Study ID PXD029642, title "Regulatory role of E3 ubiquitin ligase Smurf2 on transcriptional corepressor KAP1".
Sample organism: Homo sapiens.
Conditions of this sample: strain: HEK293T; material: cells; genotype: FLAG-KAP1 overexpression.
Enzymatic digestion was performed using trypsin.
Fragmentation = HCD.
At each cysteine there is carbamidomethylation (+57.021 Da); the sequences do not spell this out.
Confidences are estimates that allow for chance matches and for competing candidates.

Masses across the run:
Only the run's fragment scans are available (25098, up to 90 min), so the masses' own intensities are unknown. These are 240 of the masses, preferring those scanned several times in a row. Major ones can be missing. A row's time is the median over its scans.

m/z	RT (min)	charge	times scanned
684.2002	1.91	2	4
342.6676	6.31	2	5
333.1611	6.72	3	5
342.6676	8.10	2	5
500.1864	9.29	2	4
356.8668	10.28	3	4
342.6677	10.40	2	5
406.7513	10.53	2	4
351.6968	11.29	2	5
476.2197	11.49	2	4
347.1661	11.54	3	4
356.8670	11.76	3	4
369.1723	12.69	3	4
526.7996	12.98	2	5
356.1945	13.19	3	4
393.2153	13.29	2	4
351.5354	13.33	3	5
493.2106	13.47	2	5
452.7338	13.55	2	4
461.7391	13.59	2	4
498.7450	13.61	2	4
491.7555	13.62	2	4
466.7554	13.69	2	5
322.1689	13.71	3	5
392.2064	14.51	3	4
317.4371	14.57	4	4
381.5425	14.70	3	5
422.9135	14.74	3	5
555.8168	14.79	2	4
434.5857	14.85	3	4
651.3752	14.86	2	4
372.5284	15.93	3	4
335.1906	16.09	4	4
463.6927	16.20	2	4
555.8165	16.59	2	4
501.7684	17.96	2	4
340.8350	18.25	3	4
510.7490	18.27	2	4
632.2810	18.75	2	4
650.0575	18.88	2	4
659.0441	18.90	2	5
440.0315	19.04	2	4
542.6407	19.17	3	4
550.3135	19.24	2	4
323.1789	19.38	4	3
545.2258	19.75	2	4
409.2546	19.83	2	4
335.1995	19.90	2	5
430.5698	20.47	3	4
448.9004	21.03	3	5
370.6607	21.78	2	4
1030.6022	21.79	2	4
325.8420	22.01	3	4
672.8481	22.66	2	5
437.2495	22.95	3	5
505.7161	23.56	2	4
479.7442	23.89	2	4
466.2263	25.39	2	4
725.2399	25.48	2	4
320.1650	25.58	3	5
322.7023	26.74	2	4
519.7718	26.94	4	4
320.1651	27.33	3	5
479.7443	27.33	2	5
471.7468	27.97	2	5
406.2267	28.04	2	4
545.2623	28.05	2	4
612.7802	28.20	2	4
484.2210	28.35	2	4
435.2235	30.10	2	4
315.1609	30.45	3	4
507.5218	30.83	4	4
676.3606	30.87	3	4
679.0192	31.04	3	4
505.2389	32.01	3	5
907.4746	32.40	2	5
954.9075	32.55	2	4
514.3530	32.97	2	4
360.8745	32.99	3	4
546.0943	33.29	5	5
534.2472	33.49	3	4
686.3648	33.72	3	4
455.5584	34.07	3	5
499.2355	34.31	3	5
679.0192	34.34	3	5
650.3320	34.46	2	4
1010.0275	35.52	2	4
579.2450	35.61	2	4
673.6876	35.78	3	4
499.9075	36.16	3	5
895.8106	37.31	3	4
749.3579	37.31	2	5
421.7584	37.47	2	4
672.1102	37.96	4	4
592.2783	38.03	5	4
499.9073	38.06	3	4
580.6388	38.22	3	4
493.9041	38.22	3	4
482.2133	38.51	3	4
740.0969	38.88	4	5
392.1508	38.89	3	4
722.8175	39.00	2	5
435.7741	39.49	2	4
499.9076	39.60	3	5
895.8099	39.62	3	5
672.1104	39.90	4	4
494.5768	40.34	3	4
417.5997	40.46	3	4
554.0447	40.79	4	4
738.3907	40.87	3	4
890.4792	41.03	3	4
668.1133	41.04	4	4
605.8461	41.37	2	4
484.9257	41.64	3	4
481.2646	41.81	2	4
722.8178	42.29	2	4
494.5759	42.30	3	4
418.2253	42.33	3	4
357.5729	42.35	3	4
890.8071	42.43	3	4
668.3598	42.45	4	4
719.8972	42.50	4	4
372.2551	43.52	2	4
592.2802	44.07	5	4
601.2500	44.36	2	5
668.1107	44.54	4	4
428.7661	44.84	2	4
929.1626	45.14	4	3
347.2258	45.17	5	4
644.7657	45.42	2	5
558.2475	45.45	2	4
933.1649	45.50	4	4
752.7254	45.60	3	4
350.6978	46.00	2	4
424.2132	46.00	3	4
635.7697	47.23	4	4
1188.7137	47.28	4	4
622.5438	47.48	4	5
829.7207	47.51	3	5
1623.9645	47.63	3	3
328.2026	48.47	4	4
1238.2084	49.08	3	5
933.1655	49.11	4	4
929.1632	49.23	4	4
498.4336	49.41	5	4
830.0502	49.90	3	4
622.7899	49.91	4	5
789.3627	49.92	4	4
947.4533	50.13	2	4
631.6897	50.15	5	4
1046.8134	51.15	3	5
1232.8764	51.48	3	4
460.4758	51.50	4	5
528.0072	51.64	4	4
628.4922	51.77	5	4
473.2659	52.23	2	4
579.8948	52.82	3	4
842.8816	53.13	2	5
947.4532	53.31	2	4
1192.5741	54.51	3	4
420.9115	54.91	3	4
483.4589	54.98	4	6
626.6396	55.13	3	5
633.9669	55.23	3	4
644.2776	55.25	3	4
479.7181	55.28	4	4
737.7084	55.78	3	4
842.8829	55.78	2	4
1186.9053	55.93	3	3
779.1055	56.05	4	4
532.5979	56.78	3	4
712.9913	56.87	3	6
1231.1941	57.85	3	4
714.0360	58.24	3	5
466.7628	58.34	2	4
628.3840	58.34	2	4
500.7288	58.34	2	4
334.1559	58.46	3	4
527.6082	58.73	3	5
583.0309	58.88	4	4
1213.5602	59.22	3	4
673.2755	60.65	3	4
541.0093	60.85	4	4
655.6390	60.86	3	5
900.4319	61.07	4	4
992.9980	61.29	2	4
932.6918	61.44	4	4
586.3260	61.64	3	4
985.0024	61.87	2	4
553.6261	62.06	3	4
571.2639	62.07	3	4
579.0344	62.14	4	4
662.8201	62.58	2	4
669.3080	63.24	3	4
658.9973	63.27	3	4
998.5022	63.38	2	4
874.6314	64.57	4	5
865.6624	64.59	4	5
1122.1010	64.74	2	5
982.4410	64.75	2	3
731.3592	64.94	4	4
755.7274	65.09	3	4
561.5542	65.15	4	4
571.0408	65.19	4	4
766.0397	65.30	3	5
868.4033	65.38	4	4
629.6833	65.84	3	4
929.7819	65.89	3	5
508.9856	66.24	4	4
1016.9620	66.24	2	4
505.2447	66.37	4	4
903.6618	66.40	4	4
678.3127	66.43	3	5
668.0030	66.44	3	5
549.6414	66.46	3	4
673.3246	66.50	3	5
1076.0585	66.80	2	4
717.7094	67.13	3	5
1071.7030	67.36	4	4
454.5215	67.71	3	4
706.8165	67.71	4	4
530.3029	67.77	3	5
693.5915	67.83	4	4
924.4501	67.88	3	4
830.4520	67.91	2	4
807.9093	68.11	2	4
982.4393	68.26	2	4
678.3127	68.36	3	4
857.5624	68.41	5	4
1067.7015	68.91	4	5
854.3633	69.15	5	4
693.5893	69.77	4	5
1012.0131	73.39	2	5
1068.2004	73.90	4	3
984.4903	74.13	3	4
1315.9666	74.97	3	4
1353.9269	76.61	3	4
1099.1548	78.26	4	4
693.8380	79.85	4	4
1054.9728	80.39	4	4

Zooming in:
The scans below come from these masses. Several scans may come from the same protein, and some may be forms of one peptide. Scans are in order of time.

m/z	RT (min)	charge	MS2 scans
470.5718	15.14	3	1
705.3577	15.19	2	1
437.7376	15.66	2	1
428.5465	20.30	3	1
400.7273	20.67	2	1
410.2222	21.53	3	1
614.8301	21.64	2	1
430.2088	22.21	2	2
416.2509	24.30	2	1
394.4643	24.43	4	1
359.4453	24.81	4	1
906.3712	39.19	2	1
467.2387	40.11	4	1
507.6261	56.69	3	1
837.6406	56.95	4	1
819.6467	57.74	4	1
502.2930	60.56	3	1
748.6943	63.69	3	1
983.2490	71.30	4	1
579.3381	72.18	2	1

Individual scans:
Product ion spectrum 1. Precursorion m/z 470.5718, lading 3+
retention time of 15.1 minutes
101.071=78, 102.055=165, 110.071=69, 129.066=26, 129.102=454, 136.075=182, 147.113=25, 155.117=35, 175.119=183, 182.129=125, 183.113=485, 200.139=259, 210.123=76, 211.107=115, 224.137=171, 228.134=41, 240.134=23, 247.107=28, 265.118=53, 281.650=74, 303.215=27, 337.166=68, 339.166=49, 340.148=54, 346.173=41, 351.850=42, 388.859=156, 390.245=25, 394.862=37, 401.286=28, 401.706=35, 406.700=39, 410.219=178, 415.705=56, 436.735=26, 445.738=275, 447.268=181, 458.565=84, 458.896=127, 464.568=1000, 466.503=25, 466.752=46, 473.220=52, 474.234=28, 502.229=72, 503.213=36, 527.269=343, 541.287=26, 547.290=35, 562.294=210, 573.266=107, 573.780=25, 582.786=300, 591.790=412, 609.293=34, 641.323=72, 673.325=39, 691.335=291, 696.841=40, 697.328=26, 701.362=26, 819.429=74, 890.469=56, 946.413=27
ID: QVEYAKEDGSKR
Confidence in the match: almost certain
Also possible: none
Labelled peaks:
* 101.071 = a1
* 102.055 = imm. E
* 136.075 = imm. Y
* 175.119 = y1
* 200.139 = a2
* 210.123 = b2-H2O
* 211.107 = b2-NH3
* 224.137 = y4²⁺
* 228.134 = b2
* 281.650 = y5²⁺
* 303.215 = y2
* 337.166 = y6-H2O²⁺
* 339.166 = b3-H2O
* 340.148 = b3-NH3
* 346.173 = y6²⁺
* 351.850 = y9³⁺
* 390.245 = y3
* 394.862 = y10³⁺
* 401.706 = y7-NH3²⁺
* 410.219 = y7²⁺
* 415.705 = b7-H2O²⁺
* 436.735 = y8-H2O²⁺
* 445.738 = y8²⁺
* 447.268 = y4
* 464.568 = p-H2O³⁺
* 473.220 = b8-H2O²⁺
* 502.229 = b4-H2O
* 503.213 = b4-NH3
* 527.269 = y9²⁺
* 562.294 = y5
* 573.266 = b5-H2O
* 582.786 = y10-H2O²⁺
* 591.790 = y10²⁺
* 609.293 = b11-H2O²⁺
* 641.323 = y11²⁺
* 673.325 = y6-H2O
* 691.335 = y6
* 701.362 = b6-H2O
* 819.429 = y7
* 890.469 = y8
* 946.413 = b8-NH3

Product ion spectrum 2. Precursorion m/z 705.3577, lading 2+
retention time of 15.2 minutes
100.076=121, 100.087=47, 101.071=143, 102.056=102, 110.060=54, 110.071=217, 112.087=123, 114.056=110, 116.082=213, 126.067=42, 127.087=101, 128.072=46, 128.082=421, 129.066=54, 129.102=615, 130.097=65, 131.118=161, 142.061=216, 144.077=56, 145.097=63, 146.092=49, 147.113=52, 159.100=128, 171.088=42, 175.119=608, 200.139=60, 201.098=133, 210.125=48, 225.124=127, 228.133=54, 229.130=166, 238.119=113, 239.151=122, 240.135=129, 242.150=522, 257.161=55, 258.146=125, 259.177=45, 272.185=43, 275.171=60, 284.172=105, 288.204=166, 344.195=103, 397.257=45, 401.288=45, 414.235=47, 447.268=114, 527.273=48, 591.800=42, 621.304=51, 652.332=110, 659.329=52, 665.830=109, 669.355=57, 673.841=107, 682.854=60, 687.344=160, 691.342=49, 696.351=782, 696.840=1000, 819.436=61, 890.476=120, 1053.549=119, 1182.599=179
Same neutral mass as scan 1, in a different charge state and at about the same time. Shared peaks include that scan's b2, y1, y4, y6, y7, y8, y9²⁺ and y10²⁺.
ID: QVEYAKEDGSKR
Confidence in the match: almost certain
Also possible: none
Labelled peaks:
* 101.071 = a1
* 102.056 = imm. E
* 112.087 = imm. R-NH3
* 175.119 = y1
* 200.139 = a2
* 210.125 = b2-H2O
* 228.133 = b2
* 447.268 = y4
* 527.273 = y9²⁺
* 591.800 = y10²⁺
* 691.342 = y6
* 696.351 = p-H2O²⁺
* 696.840 = p-NH3²⁺
* 819.436 = y7
* 890.476 = y8
* 1053.549 = y9
* 1182.599 = y10

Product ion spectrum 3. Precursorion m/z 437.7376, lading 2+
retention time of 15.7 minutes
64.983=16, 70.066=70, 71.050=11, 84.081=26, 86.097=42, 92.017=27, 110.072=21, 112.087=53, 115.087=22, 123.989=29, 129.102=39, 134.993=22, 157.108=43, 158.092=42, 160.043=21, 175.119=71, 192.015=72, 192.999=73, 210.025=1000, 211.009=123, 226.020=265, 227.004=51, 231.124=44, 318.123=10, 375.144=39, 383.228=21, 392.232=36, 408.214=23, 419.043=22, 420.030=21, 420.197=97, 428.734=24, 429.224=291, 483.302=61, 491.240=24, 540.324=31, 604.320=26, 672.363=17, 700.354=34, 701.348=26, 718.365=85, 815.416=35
ID: RNIVGCR
Confidence in the match: almost certain
Also possible: none
Labelled peaks:
* 86.097 = imm. L/I
* 112.087 = imm. R-NH3
* 157.108 = y1-H2O
* 158.092 = y1-NH3
* 175.119 = y1
* 318.123 = y2-NH3
* 375.144 = y3-NH3
* 428.734 = p-H2O²⁺
* 429.224 = p-NH3²⁺
* 483.302 = b4
* 491.240 = y4
* 540.324 = b5
* 604.320 = y5
* 672.363 = a6
* 700.354 = b6
* 718.365 = y6

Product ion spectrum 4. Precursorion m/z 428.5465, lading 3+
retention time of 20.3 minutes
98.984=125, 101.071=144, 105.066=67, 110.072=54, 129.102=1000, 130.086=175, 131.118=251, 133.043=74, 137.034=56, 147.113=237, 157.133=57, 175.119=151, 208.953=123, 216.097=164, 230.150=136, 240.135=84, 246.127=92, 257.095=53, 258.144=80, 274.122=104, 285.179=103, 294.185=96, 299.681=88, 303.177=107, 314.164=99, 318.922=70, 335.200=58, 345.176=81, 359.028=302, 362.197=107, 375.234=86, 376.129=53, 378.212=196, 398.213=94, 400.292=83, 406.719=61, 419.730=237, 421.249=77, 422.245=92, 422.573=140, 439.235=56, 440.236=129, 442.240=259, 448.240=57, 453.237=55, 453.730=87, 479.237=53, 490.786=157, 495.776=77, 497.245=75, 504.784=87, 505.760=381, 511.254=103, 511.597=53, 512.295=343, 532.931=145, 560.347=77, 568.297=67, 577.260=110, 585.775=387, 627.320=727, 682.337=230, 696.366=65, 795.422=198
ID: LCSQLNQHQR
Confidence in the match: almost certain
Also possible: none
Labelled peaks:
* 101.071 = imm. Q
* 110.072 = imm. H
* 133.043 = imm. C(cam)
* 175.119 = y1
* 246.127 = a2
* 274.122 = b2
* 303.177 = y2
* 376.129 = int. CSQ
* 398.213 = y6²⁺
* 440.236 = y3
* 453.730 = y7-NH3²⁺
* 497.245 = y8-NH3²⁺
* 505.760 = y8²⁺
* 568.297 = y4
* 577.260 = y9-NH3²⁺
* 585.775 = y9²⁺
* 682.337 = y5
* 795.422 = y6

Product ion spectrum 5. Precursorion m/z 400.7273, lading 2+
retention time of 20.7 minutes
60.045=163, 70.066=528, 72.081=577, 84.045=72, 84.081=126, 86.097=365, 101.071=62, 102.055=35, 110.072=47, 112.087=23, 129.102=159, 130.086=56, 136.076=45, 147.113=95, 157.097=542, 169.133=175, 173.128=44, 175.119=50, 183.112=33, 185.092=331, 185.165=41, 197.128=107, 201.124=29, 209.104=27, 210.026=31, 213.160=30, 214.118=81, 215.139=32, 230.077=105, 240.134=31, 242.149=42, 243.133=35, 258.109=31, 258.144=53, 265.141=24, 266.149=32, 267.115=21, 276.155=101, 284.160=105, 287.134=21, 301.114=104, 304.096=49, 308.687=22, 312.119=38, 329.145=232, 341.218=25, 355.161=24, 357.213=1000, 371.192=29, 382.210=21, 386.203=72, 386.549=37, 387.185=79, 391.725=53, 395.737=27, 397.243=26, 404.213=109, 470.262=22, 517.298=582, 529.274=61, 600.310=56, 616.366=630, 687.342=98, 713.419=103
ID: SPVLQEK
Confidence in the match: almost certain
Also possible: none
Labelled peaks:
* 60.045 = a1
* 70.066 = imm. P
* 72.081 = imm. V
* 84.045 = imm. E-H2O
* 84.081 = imm. K-NH3
* 86.097 = imm. L/I
* 101.071 = imm. Q
* 102.055 = imm. E
* 129.102 = y1-H2O
* 130.086 = y1-NH3
* 147.113 = y1
* 157.097 = a2
* 169.133 = int. PV-CO
* 185.092 = b2
* 185.165 = int. VL-CO
* 197.128 = int. PV
* 213.160 = int. VL
* 242.149 = int. LQ
* 258.109 = int. QE
* 258.144 = y2-H2O
* 266.149 = b3-H2O
* 276.155 = y2
* 284.160 = b3
* 308.687 = y5²⁺
* 341.218 = int. VLQ
* 357.213 = y6²⁺
* 371.192 = int. LQE
* 386.203 = y3-H2O
* 387.185 = y3-NH3
* 391.725 = p-H2O²⁺
* 397.243 = b4
* 404.213 = y3
* 470.262 = int. VLQE
* 517.298 = y4
* 616.366 = y5
* 713.419 = y6

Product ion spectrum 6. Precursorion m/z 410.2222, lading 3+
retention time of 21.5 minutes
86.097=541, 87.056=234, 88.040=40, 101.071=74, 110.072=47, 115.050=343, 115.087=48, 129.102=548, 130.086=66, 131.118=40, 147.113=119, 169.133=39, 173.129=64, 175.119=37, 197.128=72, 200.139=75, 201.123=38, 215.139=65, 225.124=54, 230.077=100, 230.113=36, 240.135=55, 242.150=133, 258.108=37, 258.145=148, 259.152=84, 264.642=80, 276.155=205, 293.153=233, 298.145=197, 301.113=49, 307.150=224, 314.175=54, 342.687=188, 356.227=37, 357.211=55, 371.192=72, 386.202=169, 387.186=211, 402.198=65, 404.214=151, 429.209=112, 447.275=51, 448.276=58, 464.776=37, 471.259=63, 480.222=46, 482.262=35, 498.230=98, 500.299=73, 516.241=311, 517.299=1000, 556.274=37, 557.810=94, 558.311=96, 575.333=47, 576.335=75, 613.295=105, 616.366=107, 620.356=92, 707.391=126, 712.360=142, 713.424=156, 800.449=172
Compared with scan 5, the neutral mass is about 428.20 Da heavier. The peaks in common include that scan's y1, y2, y3, y4, y5, y6 and y6²⁺. Moved by the same mass: that scan's b2 to 613.295 (b7 here), b3 to 712.360 (b8 here).
ID: GGDAKSPVLQEK
Confidence in the match: almost certain
Also possible: none
Labelled peaks:
* 86.097 = imm. L/I
* 87.056 = a2
* 88.040 = imm. D
* 101.071 = imm. Q
* 115.050 = b2
* 129.102 = y1-H2O
* 130.086 = y1-NH3
* 147.113 = y1
* 169.133 = int. PV-CO
* 197.128 = int. PV
* 200.139 = int. AK
* 230.077 = b3
* 230.113 = int. QE-CO
* 242.150 = int. LQ
* 258.108 = int. QE
* 258.145 = y2-H2O
* 259.152 = y4²⁺
* 276.155 = y2
* 298.145 = b7-H2O²⁺
* 301.113 = b4
* 307.150 = b7²⁺
* 357.211 = y6²⁺
* 371.192 = int. LQE
* 386.202 = y3-H2O
* 387.186 = y3-NH3
* 402.198 = int. DAKS
* 404.214 = y3
* 429.209 = b5
* 464.776 = y8²⁺
* 498.230 = b6-H2O
* 500.299 = y9²⁺
* 516.241 = b6
* 517.299 = y4
* 557.810 = y10²⁺
* 558.311 = y10²⁺ iso1
* 613.295 = b7
* 616.366 = y5
* 712.360 = b8
* 713.424 = y6
* 800.449 = y7

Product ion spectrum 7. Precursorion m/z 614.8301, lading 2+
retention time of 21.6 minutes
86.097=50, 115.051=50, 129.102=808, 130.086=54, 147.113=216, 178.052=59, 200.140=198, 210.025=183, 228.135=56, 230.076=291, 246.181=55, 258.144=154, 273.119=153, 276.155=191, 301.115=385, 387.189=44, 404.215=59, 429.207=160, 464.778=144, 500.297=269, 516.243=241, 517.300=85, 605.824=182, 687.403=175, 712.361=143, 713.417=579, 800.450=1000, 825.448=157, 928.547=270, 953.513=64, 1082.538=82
Same neutral mass as scan 6, at another charge and at about the same time. The peaks in common include that scan's y1, y2, y3, y4, y6, y7, y8²⁺ and y9²⁺.
ID: GGDAKSPVLQEK
Confidence in the match: almost certain
Also possible: none
Labelled peaks:
* 86.097 = imm. L/I
* 115.051 = b2
* 129.102 = y1-H2O
* 130.086 = y1-NH3
* 147.113 = y1
* 200.140 = int. AK
* 230.076 = b3
* 258.144 = y2-H2O
* 273.119 = a4
* 276.155 = y2
* 301.115 = b4
* 387.189 = y3-NH3
* 404.215 = y3
* 429.207 = b5
* 464.778 = y8²⁺
* 500.297 = y9²⁺
* 516.243 = b6
* 517.300 = y4
* 605.824 = p-H2O²⁺
* 712.361 = b8
* 713.417 = y6
* 800.450 = y7
* 825.448 = b9
* 928.547 = y8
* 953.513 = b10
* 1082.538 = b11

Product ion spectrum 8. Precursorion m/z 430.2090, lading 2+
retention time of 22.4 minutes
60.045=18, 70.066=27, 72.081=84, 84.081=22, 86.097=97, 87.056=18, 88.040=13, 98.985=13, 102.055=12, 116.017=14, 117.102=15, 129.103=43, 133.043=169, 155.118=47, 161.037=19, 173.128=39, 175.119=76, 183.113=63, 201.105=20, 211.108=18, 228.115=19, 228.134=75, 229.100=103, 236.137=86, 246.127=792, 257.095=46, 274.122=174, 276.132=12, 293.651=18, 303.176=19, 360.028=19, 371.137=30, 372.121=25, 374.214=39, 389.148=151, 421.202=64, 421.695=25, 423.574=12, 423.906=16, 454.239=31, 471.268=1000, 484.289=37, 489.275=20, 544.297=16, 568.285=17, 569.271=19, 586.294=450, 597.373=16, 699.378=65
ID: CLDPAQR
Confidence in the match: almost certain
Also possible: none
Labelled peaks:
* 70.066 = imm. P
* 86.097 = imm. L/I
* 88.040 = imm. D
* 133.043 = a1
* 175.119 = y1
* 236.137 = y4²⁺
* 246.127 = a2
* 274.122 = b2
* 293.651 = y5²⁺
* 303.176 = y2
* 371.137 = b3-H2O
* 374.214 = y3
* 389.148 = b3
* 421.202 = p-H2O²⁺
* 421.695 = p-NH3²⁺
* 454.239 = y4-NH3
* 471.268 = y4
* 568.285 = y5-H2O
* 569.271 = y5-NH3
* 586.294 = y5
* 699.378 = y6

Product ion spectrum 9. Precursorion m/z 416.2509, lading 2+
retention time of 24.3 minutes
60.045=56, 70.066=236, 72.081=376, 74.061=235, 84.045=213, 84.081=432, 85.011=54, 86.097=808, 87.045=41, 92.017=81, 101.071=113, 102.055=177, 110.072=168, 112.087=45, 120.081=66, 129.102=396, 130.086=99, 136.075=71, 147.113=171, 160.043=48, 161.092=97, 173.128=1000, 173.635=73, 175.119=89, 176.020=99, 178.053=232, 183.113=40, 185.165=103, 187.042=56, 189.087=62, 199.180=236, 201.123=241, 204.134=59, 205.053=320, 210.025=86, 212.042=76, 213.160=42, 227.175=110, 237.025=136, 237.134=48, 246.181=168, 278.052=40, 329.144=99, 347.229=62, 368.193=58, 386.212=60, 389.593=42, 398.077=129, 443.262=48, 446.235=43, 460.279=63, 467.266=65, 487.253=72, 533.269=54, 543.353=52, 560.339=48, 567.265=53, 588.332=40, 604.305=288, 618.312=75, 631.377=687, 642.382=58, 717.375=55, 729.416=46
ID: TVANVTVK
Confidence in the match: almost certain
Also possible: none
Labelled peaks:
* 72.081 = imm. V
* 74.061 = a1
* 84.081 = imm. K-NH3
* 129.102 = y1-H2O
* 130.086 = y1-NH3
* 147.113 = y1
* 173.128 = a2
* 183.113 = b2-H2O
* 201.123 = b2
* 246.181 = y2
* 347.229 = y3
* 368.193 = b4-H2O
* 467.266 = b5-H2O
* 560.339 = y5
* 631.377 = y6

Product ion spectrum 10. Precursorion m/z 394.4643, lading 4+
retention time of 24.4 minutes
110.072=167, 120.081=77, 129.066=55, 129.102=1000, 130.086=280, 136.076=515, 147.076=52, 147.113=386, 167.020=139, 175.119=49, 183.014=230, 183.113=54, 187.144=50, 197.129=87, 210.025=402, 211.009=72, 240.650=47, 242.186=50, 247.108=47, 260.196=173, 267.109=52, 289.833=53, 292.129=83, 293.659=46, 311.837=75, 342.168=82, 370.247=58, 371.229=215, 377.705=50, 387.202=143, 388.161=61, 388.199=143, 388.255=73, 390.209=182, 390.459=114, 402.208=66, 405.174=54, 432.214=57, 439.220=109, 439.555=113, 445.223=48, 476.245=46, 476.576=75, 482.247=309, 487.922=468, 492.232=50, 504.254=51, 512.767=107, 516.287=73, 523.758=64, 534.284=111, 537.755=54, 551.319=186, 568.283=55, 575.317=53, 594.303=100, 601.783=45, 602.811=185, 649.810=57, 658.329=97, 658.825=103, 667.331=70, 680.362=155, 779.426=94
ID: LKEHCKVEYQIK
Confidence in the match: almost certain
Also possible: none
Labelled peaks:
* 110.072 = imm. H
* 129.102 = y1-H2O
* 130.086 = y1-NH3
* 136.076 = imm. Y
* 147.113 = y1
* 242.186 = b2
* 260.196 = y2
* 267.109 = int. EH
* 292.129 = int. YQ
* 370.247 = y3-H2O
* 371.229 = b3
* 388.199 = int. CKV
* 388.255 = y3
* 390.209 = p-NH3⁴⁺
* 390.459 = p-NH3⁴⁺ iso1
* 402.208 = y9³⁺
* 439.220 = b10³⁺
* 439.555 = b10³⁺ iso1
* 445.223 = y10³⁺
* 487.922 = y11³⁺
* 504.254 = b8-NH3²⁺
* 512.767 = b8²⁺
* 534.284 = y8²⁺
* 551.319 = y4
* 594.303 = b9²⁺
* 602.811 = y9²⁺
* 649.810 = b10-NH3²⁺
* 658.329 = b10²⁺
* 658.825 = y10-NH3²⁺
* 667.331 = y10²⁺
* 680.362 = y5
* 779.426 = y6

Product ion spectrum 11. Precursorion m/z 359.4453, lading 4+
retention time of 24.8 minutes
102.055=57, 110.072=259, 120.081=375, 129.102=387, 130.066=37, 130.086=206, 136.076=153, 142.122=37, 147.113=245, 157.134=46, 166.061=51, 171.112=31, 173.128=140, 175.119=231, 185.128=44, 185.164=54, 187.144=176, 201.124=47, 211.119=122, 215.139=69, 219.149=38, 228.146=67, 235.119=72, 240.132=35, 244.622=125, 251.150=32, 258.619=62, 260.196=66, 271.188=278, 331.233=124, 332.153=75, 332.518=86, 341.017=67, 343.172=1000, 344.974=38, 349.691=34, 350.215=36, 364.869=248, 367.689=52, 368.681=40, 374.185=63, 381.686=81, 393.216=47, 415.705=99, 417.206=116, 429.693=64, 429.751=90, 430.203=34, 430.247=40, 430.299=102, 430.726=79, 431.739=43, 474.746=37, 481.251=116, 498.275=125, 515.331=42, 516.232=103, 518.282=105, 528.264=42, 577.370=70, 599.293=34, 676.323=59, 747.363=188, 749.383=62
ID: ARDPHSGHFVALK
Confidence in the match: almost certain
Also possible: none
Labelled peaks:
* 110.072 = imm. H
* 120.081 = imm. F
* 129.102 = y1-H2O
* 130.086 = y1-NH3
* 147.113 = y1
* 157.134 = int. AL-CO
* 171.112 = int. VA
* 185.128 = int. AL
* 211.119 = b2-NH3
* 228.146 = b2
* 235.119 = int. PH
* 260.196 = y2
* 331.233 = y3
* 332.518 = y9³⁺
* 343.172 = b3
* 364.869 = y10³⁺
* 430.299 = y4
* 498.275 = y9²⁺
* 516.232 = int. PHSGH
* 577.370 = y5

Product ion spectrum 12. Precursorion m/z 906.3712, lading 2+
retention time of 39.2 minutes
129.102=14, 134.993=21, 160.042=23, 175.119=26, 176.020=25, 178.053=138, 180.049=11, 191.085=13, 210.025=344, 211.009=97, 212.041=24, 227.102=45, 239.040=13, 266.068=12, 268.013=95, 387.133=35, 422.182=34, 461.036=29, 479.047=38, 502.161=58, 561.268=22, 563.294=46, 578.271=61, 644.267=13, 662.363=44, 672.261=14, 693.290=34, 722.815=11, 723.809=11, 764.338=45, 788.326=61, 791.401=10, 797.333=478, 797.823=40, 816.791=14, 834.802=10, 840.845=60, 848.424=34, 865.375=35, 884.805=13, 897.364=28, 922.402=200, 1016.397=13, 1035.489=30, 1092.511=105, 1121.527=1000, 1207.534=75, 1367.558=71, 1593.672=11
ID: MSPECDGLGTADGVCSR
Confidence in the match: almost certain
Also possible: none
Labelled peaks:
* 175.119 = y1
* 191.085 = a2
* 387.133 = int. PEC
* 422.182 = y3
* 502.161 = int. PECD
* 578.271 = y5
* 672.261 = int. PECDGL
* 693.290 = y6
* 764.338 = y7
* 788.326 = y15-H2O²⁺
* 797.333 = y15²⁺
* 840.845 = y16²⁺
* 865.375 = y8
* 897.364 = p-H2O²⁺
* 922.402 = y9
* 1035.489 = y10
* 1092.511 = y11
* 1207.534 = y12
* 1367.558 = y13
* 1593.672 = y15

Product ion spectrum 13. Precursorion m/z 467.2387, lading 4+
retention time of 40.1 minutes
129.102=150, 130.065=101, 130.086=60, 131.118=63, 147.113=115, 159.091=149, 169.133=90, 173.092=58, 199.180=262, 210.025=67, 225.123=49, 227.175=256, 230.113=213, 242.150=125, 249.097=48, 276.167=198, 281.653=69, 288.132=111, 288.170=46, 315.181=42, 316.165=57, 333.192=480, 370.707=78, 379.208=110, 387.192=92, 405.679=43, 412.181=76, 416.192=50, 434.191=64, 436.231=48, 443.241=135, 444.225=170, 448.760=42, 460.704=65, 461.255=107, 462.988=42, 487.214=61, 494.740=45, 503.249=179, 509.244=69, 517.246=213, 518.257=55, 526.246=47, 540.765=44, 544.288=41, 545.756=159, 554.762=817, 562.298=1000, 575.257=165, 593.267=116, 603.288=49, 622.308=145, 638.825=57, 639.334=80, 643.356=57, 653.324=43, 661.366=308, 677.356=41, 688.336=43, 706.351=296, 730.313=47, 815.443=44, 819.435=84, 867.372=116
ID: IQHGWKEGN[+0.9840]GPVTQWK
Confidence in the match: highly likely
Also possible: none
Labelled peaks:
* 129.102 = y1-H2O
* 130.086 = y1-NH3
* 147.113 = y1
* 159.091 = imm. W
* 225.123 = b2-NH3
* 230.113 = int. TQ
* 242.150 = b2
* 281.653 = y4²⁺
* 315.181 = y2-H2O
* 316.165 = y2-NH3
* 333.192 = y2
* 370.707 = y6-H2O²⁺
* 379.208 = b3
* 416.192 = int. TQW
* 436.231 = b4
* 443.241 = y3-H2O
* 444.225 = y3-NH3
* 461.255 = y3
* 517.246 = b9-H2O²⁺
* 526.246 = b9²⁺
* 544.288 = y4-H2O
* 545.756 = b10-H2O²⁺
* 554.762 = b10²⁺
* 562.298 = y4
* 603.288 = b11²⁺
* 622.308 = b5
* 643.356 = y5-H2O
* 661.366 = y5
* 815.443 = y7

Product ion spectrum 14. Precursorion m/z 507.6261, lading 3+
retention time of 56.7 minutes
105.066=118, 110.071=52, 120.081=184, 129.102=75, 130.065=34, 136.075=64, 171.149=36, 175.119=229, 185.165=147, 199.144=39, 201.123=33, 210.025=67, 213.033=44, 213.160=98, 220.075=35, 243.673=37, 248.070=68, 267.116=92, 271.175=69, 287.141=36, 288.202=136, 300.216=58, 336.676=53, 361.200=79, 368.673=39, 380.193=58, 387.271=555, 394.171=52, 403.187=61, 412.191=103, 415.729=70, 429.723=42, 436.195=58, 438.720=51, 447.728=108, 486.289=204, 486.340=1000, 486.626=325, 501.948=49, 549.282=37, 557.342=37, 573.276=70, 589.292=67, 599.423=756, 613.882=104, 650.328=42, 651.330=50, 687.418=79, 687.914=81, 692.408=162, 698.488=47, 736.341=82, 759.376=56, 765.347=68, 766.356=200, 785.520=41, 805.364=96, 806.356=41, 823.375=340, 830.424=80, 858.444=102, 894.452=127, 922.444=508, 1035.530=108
ID: M[+15.9949]FLRGDSVIVVLR
Confidence in the match: almost certain
Also possible: none
Labelled peaks:
* 120.081 = imm. F
* 171.149 = int. VV-CO
* 175.119 = y1
* 185.165 = int. VI-CO
* 199.144 = int. VV
* 213.160 = int. VI
* 243.673 = y4²⁺
* 267.116 = a2
* 271.175 = y2-NH3
* 288.202 = y2
* 300.216 = y5²⁺
* 368.673 = b6²⁺
* 387.271 = y3
* 403.187 = b7-H2O²⁺
* 412.191 = b7²⁺
* 486.289 = p-CH4SO³⁺
* 486.340 = y4
* 486.626 = p-CH4SO³⁺ iso1
* 501.948 = p-NH3³⁺
* 557.342 = y10²⁺
* 599.423 = y5
* 613.882 = y11²⁺
* 687.418 = y12²⁺
* 687.914 = y12²⁺ iso1
* 698.488 = y6
* 736.341 = b6
* 759.376 = b7-CH4SO
* 785.520 = y7
* 805.364 = b7-H2O
* 806.356 = b7-NH3
* 823.375 = b7
* 858.444 = b8-CH4SO
* 894.452 = a8
* 922.444 = b8
* 1035.530 = b9

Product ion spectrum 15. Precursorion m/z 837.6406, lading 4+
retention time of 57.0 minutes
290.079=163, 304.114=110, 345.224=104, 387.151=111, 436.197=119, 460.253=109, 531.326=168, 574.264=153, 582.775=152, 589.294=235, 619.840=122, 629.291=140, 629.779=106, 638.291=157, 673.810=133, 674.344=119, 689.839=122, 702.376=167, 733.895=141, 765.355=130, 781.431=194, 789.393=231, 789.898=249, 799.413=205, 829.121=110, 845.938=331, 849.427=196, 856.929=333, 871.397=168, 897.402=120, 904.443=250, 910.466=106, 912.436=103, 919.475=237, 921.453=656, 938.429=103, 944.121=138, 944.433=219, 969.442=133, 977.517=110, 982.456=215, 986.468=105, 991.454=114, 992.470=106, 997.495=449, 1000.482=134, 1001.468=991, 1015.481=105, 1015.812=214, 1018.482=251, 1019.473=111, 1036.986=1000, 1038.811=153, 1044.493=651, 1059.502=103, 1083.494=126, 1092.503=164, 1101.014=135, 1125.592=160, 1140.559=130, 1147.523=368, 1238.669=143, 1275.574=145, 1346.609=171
ID: TDSTIRTENEQACEDMDILKSESYGTVVR
Confidence in the match: almost certain
Also possible: none
Labelled peaks:
* 290.079 = int. CE
* 304.114 = b3
* 387.151 = b4-H2O
* 531.326 = y5
* 574.264 = b10²⁺
* 619.840 = y11²⁺
* 629.291 = b11-H2O²⁺
* 629.779 = b11-NH3²⁺
* 638.291 = b11²⁺
* 673.810 = b12²⁺
* 674.344 = b6
* 733.895 = y13²⁺
* 799.413 = y14²⁺
* 856.929 = y15²⁺
* 904.443 = b8
* 910.466 = y8
* 912.436 = y16-H2O²⁺
* 921.453 = y16²⁺
* 992.470 = y17-H2O²⁺
* 997.495 = y9
* 1001.468 = y17²⁺
* 1015.481 = y26³⁺
* 1015.812 = y26³⁺ iso1
* 1018.482 = b9
* 1036.986 = y18²⁺
* 1044.493 = y27³⁺
* 1092.503 = y19-NH3²⁺
* 1101.014 = y19²⁺
* 1125.592 = y10
* 1147.523 = b10
* 1238.669 = y11
* 1275.574 = b11
* 1346.609 = b12

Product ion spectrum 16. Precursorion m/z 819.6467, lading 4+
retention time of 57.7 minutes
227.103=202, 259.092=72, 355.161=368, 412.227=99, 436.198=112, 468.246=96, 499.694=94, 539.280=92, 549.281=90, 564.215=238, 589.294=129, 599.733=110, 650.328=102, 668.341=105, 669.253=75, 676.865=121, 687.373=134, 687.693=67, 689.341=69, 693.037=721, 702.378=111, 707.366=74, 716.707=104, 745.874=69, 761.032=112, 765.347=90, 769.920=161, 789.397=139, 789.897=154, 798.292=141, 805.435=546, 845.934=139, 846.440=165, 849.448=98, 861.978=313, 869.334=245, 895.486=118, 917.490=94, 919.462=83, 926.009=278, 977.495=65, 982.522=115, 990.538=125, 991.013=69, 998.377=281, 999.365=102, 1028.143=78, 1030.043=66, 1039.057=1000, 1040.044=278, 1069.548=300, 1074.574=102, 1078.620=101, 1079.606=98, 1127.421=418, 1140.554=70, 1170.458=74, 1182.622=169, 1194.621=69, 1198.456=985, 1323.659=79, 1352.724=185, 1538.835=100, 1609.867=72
ID: GCWHGAEAEEAPEQIASVGLLSSNIQQHQK with an M+1 precursor
Confidence in the match: almost certain
Also possible: none
Labelled peaks:
* 227.103 = int. PE
* 259.092 = int. EE
* 355.161 = int. PEQ
* 412.227 = y3
* 468.246 = int. PEQI
* 499.694 = b9²⁺
* 539.280 = int. PEQIA
* 564.215 = b10²⁺
* 599.733 = b11²⁺
* 668.341 = y5
* 669.253 = b6
* 676.865 = y12²⁺
* 693.037 = y19³⁺
* 716.707 = y20³⁺
* 769.920 = y14²⁺
* 798.292 = b7
* 805.435 = y15²⁺
* 861.978 = y16²⁺
* 869.334 = b8
* 895.486 = y7
* 917.490 = y17-NH3²⁺
* 926.009 = y17²⁺
* 990.538 = y18²⁺
* 998.377 = b9
* 1030.043 = y19-H2O²⁺
* 1039.057 = y19²⁺
* 1069.548 = y9
* 1074.574 = y20²⁺
* 1127.421 = b10
* 1170.458 = a11
* 1182.622 = y10
* 1194.621 = y22-H2O²⁺
* 1198.456 = b11
* 1352.724 = y12
* 1538.835 = y14
* 1609.867 = y15

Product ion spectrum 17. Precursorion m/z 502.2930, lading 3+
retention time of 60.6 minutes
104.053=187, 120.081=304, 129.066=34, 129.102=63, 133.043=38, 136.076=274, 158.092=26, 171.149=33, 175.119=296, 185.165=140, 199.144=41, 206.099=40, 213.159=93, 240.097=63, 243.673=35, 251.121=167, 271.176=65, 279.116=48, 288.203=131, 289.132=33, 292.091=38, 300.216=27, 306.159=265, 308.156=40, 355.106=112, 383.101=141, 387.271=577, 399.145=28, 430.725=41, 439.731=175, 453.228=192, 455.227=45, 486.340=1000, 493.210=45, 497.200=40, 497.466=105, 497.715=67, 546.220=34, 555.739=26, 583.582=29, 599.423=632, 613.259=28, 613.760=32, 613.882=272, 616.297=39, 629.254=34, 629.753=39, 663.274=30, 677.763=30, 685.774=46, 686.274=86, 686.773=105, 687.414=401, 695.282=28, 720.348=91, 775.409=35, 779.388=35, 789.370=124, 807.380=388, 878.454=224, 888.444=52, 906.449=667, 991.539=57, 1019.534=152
Relative to scan 14, this peptide measures about 16.00 Da lighter. The peaks in common include that scan's y2, y3, y4, y4²⁺, y5, y5²⁺, y11²⁺ and y12²⁺. Shifted by that mass: scan 14's b6 to 720.348, b7 to 807.380, b8 to 906.449, b9 to 1019.534.
ID: MFLRGDSVIVVLR
Confidence in the match: almost certain
Also possible: none
Labelled peaks:
* 104.053 = imm. M
* 120.081 = imm. F
* 158.092 = y1-NH3
* 171.149 = int. VV-CO
* 175.119 = y1
* 185.165 = int. VI-CO
* 199.144 = int. VV
* 213.159 = int. VI
* 243.673 = y4²⁺
* 251.121 = a2
* 271.176 = y2-NH3
* 279.116 = b2
* 288.203 = y2
* 300.216 = y5²⁺
* 387.271 = y3
* 486.340 = y4
* 599.423 = y5
* 613.882 = y11²⁺
* 687.414 = y12²⁺
* 720.348 = b6
* 779.388 = a7
* 789.370 = b7-H2O
* 807.380 = b7
* 878.454 = a8
* 888.444 = b8-H2O
* 906.449 = b8
* 991.539 = a9
* 1019.534 = b9

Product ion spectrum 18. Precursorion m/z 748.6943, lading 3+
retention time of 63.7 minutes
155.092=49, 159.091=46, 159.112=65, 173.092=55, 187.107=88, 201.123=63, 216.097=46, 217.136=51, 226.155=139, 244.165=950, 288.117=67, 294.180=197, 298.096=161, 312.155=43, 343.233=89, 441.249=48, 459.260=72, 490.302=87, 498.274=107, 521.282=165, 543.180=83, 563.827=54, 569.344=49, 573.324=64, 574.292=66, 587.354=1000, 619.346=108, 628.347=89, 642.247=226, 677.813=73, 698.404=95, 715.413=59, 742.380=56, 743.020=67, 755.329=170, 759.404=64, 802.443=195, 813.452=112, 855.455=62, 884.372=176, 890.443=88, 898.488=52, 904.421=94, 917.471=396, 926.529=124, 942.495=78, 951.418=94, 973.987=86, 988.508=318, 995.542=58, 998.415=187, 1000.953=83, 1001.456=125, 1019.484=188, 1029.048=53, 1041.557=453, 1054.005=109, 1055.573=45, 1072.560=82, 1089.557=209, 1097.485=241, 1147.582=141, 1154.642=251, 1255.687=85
ID: HCNMVLENVKEMWTEVPK
Confidence in the match: almost certain
Also possible: none
Labelled peaks:
* 159.091 = imm. W
* 226.155 = y2-H2O
* 244.165 = y2
* 298.096 = b2
* 343.233 = y3
* 543.180 = b4
* 573.324 = y5
* 574.292 = y9²⁺
* 642.247 = b5
* 677.813 = b11²⁺
* 742.380 = y6-NH3
* 743.020 = p-NH3³⁺
* 755.329 = b6
* 759.404 = y6
* 884.372 = b7
* 890.443 = y7
* 951.418 = b15²⁺
* 973.987 = y16²⁺
* 998.415 = b8
* 1000.953 = b16²⁺
* 1001.456 = b16²⁺ iso1
* 1019.484 = y8
* 1054.005 = y17²⁺
* 1097.485 = b9
* 1147.582 = y9
Likely co-fragmented peptide: VSLERLDLDLTADSQPPVFK (3+), giving b2 187.107, y2 294.180, y4 490.302, y5 587.354, y6 715.413, y7 802.443, y8 917.471, b8 926.529, y9 988.508, b9 1041.557, y10 1089.557, b10 1154.642, b11 1255.687

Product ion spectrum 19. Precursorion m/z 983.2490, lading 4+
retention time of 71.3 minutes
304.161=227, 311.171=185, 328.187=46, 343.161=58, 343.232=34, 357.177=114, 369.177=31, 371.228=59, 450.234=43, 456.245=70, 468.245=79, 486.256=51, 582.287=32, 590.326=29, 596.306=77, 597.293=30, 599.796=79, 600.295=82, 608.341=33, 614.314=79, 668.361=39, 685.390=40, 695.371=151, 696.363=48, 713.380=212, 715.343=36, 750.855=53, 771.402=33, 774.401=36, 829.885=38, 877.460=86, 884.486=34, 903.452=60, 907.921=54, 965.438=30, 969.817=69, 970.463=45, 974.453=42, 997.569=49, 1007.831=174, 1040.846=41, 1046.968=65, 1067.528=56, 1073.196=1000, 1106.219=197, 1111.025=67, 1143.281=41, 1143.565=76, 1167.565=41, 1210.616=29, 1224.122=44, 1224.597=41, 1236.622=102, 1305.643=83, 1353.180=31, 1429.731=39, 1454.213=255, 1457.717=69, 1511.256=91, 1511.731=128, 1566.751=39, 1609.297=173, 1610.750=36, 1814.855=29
ID: GTVLDQVPVNPSLYLIKYDGFDCVYGLELNKDER
Confidence in the match: almost certain
Also possible: none
Labelled peaks:
* 304.161 = y2
* 311.171 = int. PVN
* 328.187 = int. VLD
* 343.161 = int. DQV
* 343.232 = a4
* 357.177 = int. LDQ
* 371.228 = b4
* 456.245 = int. VLDQ
* 468.245 = b5-H2O
* 486.256 = b5
* 596.306 = b6-H2O
* 597.293 = b6-NH3
* 608.341 = int. PVNPSL
* 614.314 = b6
* 668.361 = y11²⁺
* 685.390 = a7
* 695.371 = b7-H2O
* 696.363 = b7-NH3
* 713.380 = b7
* 774.401 = y6
* 903.452 = y7
* 907.921 = y15²⁺
* 965.438 = y16²⁺
* 969.817 = y24³⁺
* 1007.831 = y25³⁺
* 1040.846 = y26³⁺
* 1046.968 = y17²⁺
* 1073.196 = y27³⁺
* 1106.219 = y28³⁺
* 1111.025 = y18²⁺
* 1167.565 = y19²⁺
* 1224.122 = y20²⁺
* 1236.622 = y10
* 1305.643 = y21²⁺
* 1353.180 = y22-H2O²⁺
* 1454.213 = y24²⁺
* 1457.717 = b26²⁺
* 1511.256 = y25²⁺
* 1609.297 = y27²⁺
* 1610.750 = y13
* 1814.855 = y15

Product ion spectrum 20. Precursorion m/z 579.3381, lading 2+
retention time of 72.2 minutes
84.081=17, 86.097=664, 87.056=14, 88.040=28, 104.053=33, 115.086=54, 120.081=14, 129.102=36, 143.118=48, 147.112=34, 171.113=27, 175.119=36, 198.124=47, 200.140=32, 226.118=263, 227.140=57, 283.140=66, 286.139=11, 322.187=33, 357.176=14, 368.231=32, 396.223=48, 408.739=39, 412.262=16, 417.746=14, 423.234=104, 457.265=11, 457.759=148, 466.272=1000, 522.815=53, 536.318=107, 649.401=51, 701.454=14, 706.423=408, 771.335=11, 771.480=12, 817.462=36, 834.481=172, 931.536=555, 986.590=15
ID: [+42.0106]-ALPQGLLTFR
Confidence in the match: almost certain
Also possible: none
Labelled peaks:
* 86.097 = imm. L/I
* 120.081 = imm. F
* 143.118 = int. GL-CO
* 171.113 = int. GL
* 175.119 = y1
* 198.124 = int. PQ-CO
* 226.118 = int. PQ
* 227.140 = b2
* 283.140 = int. PQG
* 322.187 = y2
* 396.223 = int. LPQG
* 408.739 = y7-H2O²⁺
* 417.746 = y7²⁺
* 423.234 = y3
* 457.265 = y8-H2O²⁺
* 457.759 = y8-NH3²⁺
* 466.272 = y8²⁺
* 522.815 = y9²⁺
* 536.318 = y4
* 649.401 = y5
* 706.423 = y6
* 817.462 = y7-NH3
* 834.481 = y7
* 931.536 = y8

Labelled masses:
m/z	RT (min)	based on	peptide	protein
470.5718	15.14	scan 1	QVEYAKEDGSKR	SPIN1
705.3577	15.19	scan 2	QVEYAKEDGSKR	SPIN1
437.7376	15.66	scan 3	RNIVGCR	SPIN1 (or a close relative)
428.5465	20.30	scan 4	LCSQLNQHQR	ZNF7
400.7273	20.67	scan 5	SPVLQEK	ZNF316
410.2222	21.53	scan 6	GGDAKSPVLQEK	ZNF316
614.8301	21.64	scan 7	GGDAKSPVLQEK	ZNF316
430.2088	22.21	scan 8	CLDPAQR	ZNF765 (or a close relative)
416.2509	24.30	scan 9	TVANVTVK	OBSL1
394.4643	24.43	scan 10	LKEHCKVEYQIK	CMBL
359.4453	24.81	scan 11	ARDPHSGHFVALK	CDK4
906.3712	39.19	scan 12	MSPECDGLGTADGVCSR	ZNF264
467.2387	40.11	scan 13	IQHGWKEGN[+0.9840]GPVTQWK	SPIN1
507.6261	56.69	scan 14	M[+15.9949]FLRGDSVIVVLR	SNRPD2
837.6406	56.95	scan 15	TDSTIRTENEQACEDMDILKSESYGTVVR	ZNF7
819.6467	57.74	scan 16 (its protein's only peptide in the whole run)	GCWHGAEAEEAPEQIASVGLLSSNIQQHQK with an M+1 precursor	ZNF419 (rests on one peptide)
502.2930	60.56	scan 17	MFLRGDSVIVVLR	SNRPD2
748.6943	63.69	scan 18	HCNMVLENVKEMWTEVPK	SNRPD2
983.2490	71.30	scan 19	GTVLDQVPVNPSLYLIKYDGFDCVYGLELNKDER	SPIN1
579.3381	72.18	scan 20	[+42.0106]-ALPQGLLTFR	ZNF765 (or a close relative)

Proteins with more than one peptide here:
- Scans 1, 2, 3, 13 and 19: 4 peptides of Spindlin-1 (SPIN1, Q9Y657). These scans cover residues 51-107 and 217-228 of its 262 residues. 1 of the peptides could also come from a close relative.
- Scans 4 and 15: 2 peptides of Zinc finger protein 7 (ZNF7, P17097). These scans cover residues 82-110 and 261-270 of its 686 residues.
- Scans 5, 6 and 7: 2 peptides of Zinc finger protein 316 (ZNF316, A6NFI3). These scans cover residues 107-118 of its 1004 residues.
- Scans 8 and 20: 2 peptides of Zinc finger protein 765 (ZNF765, Q7L2R6). These scans cover residues 2-11 and 24-30 of its 523 residues. Each could also come from a close relative.
- Scans 14, 17 and 18: 2 peptides of Small nuclear ribonucleoprotein Sm D2 (SNRPD2, P62316). These scans cover residues 62-79 and 99-111 of its 118 residues.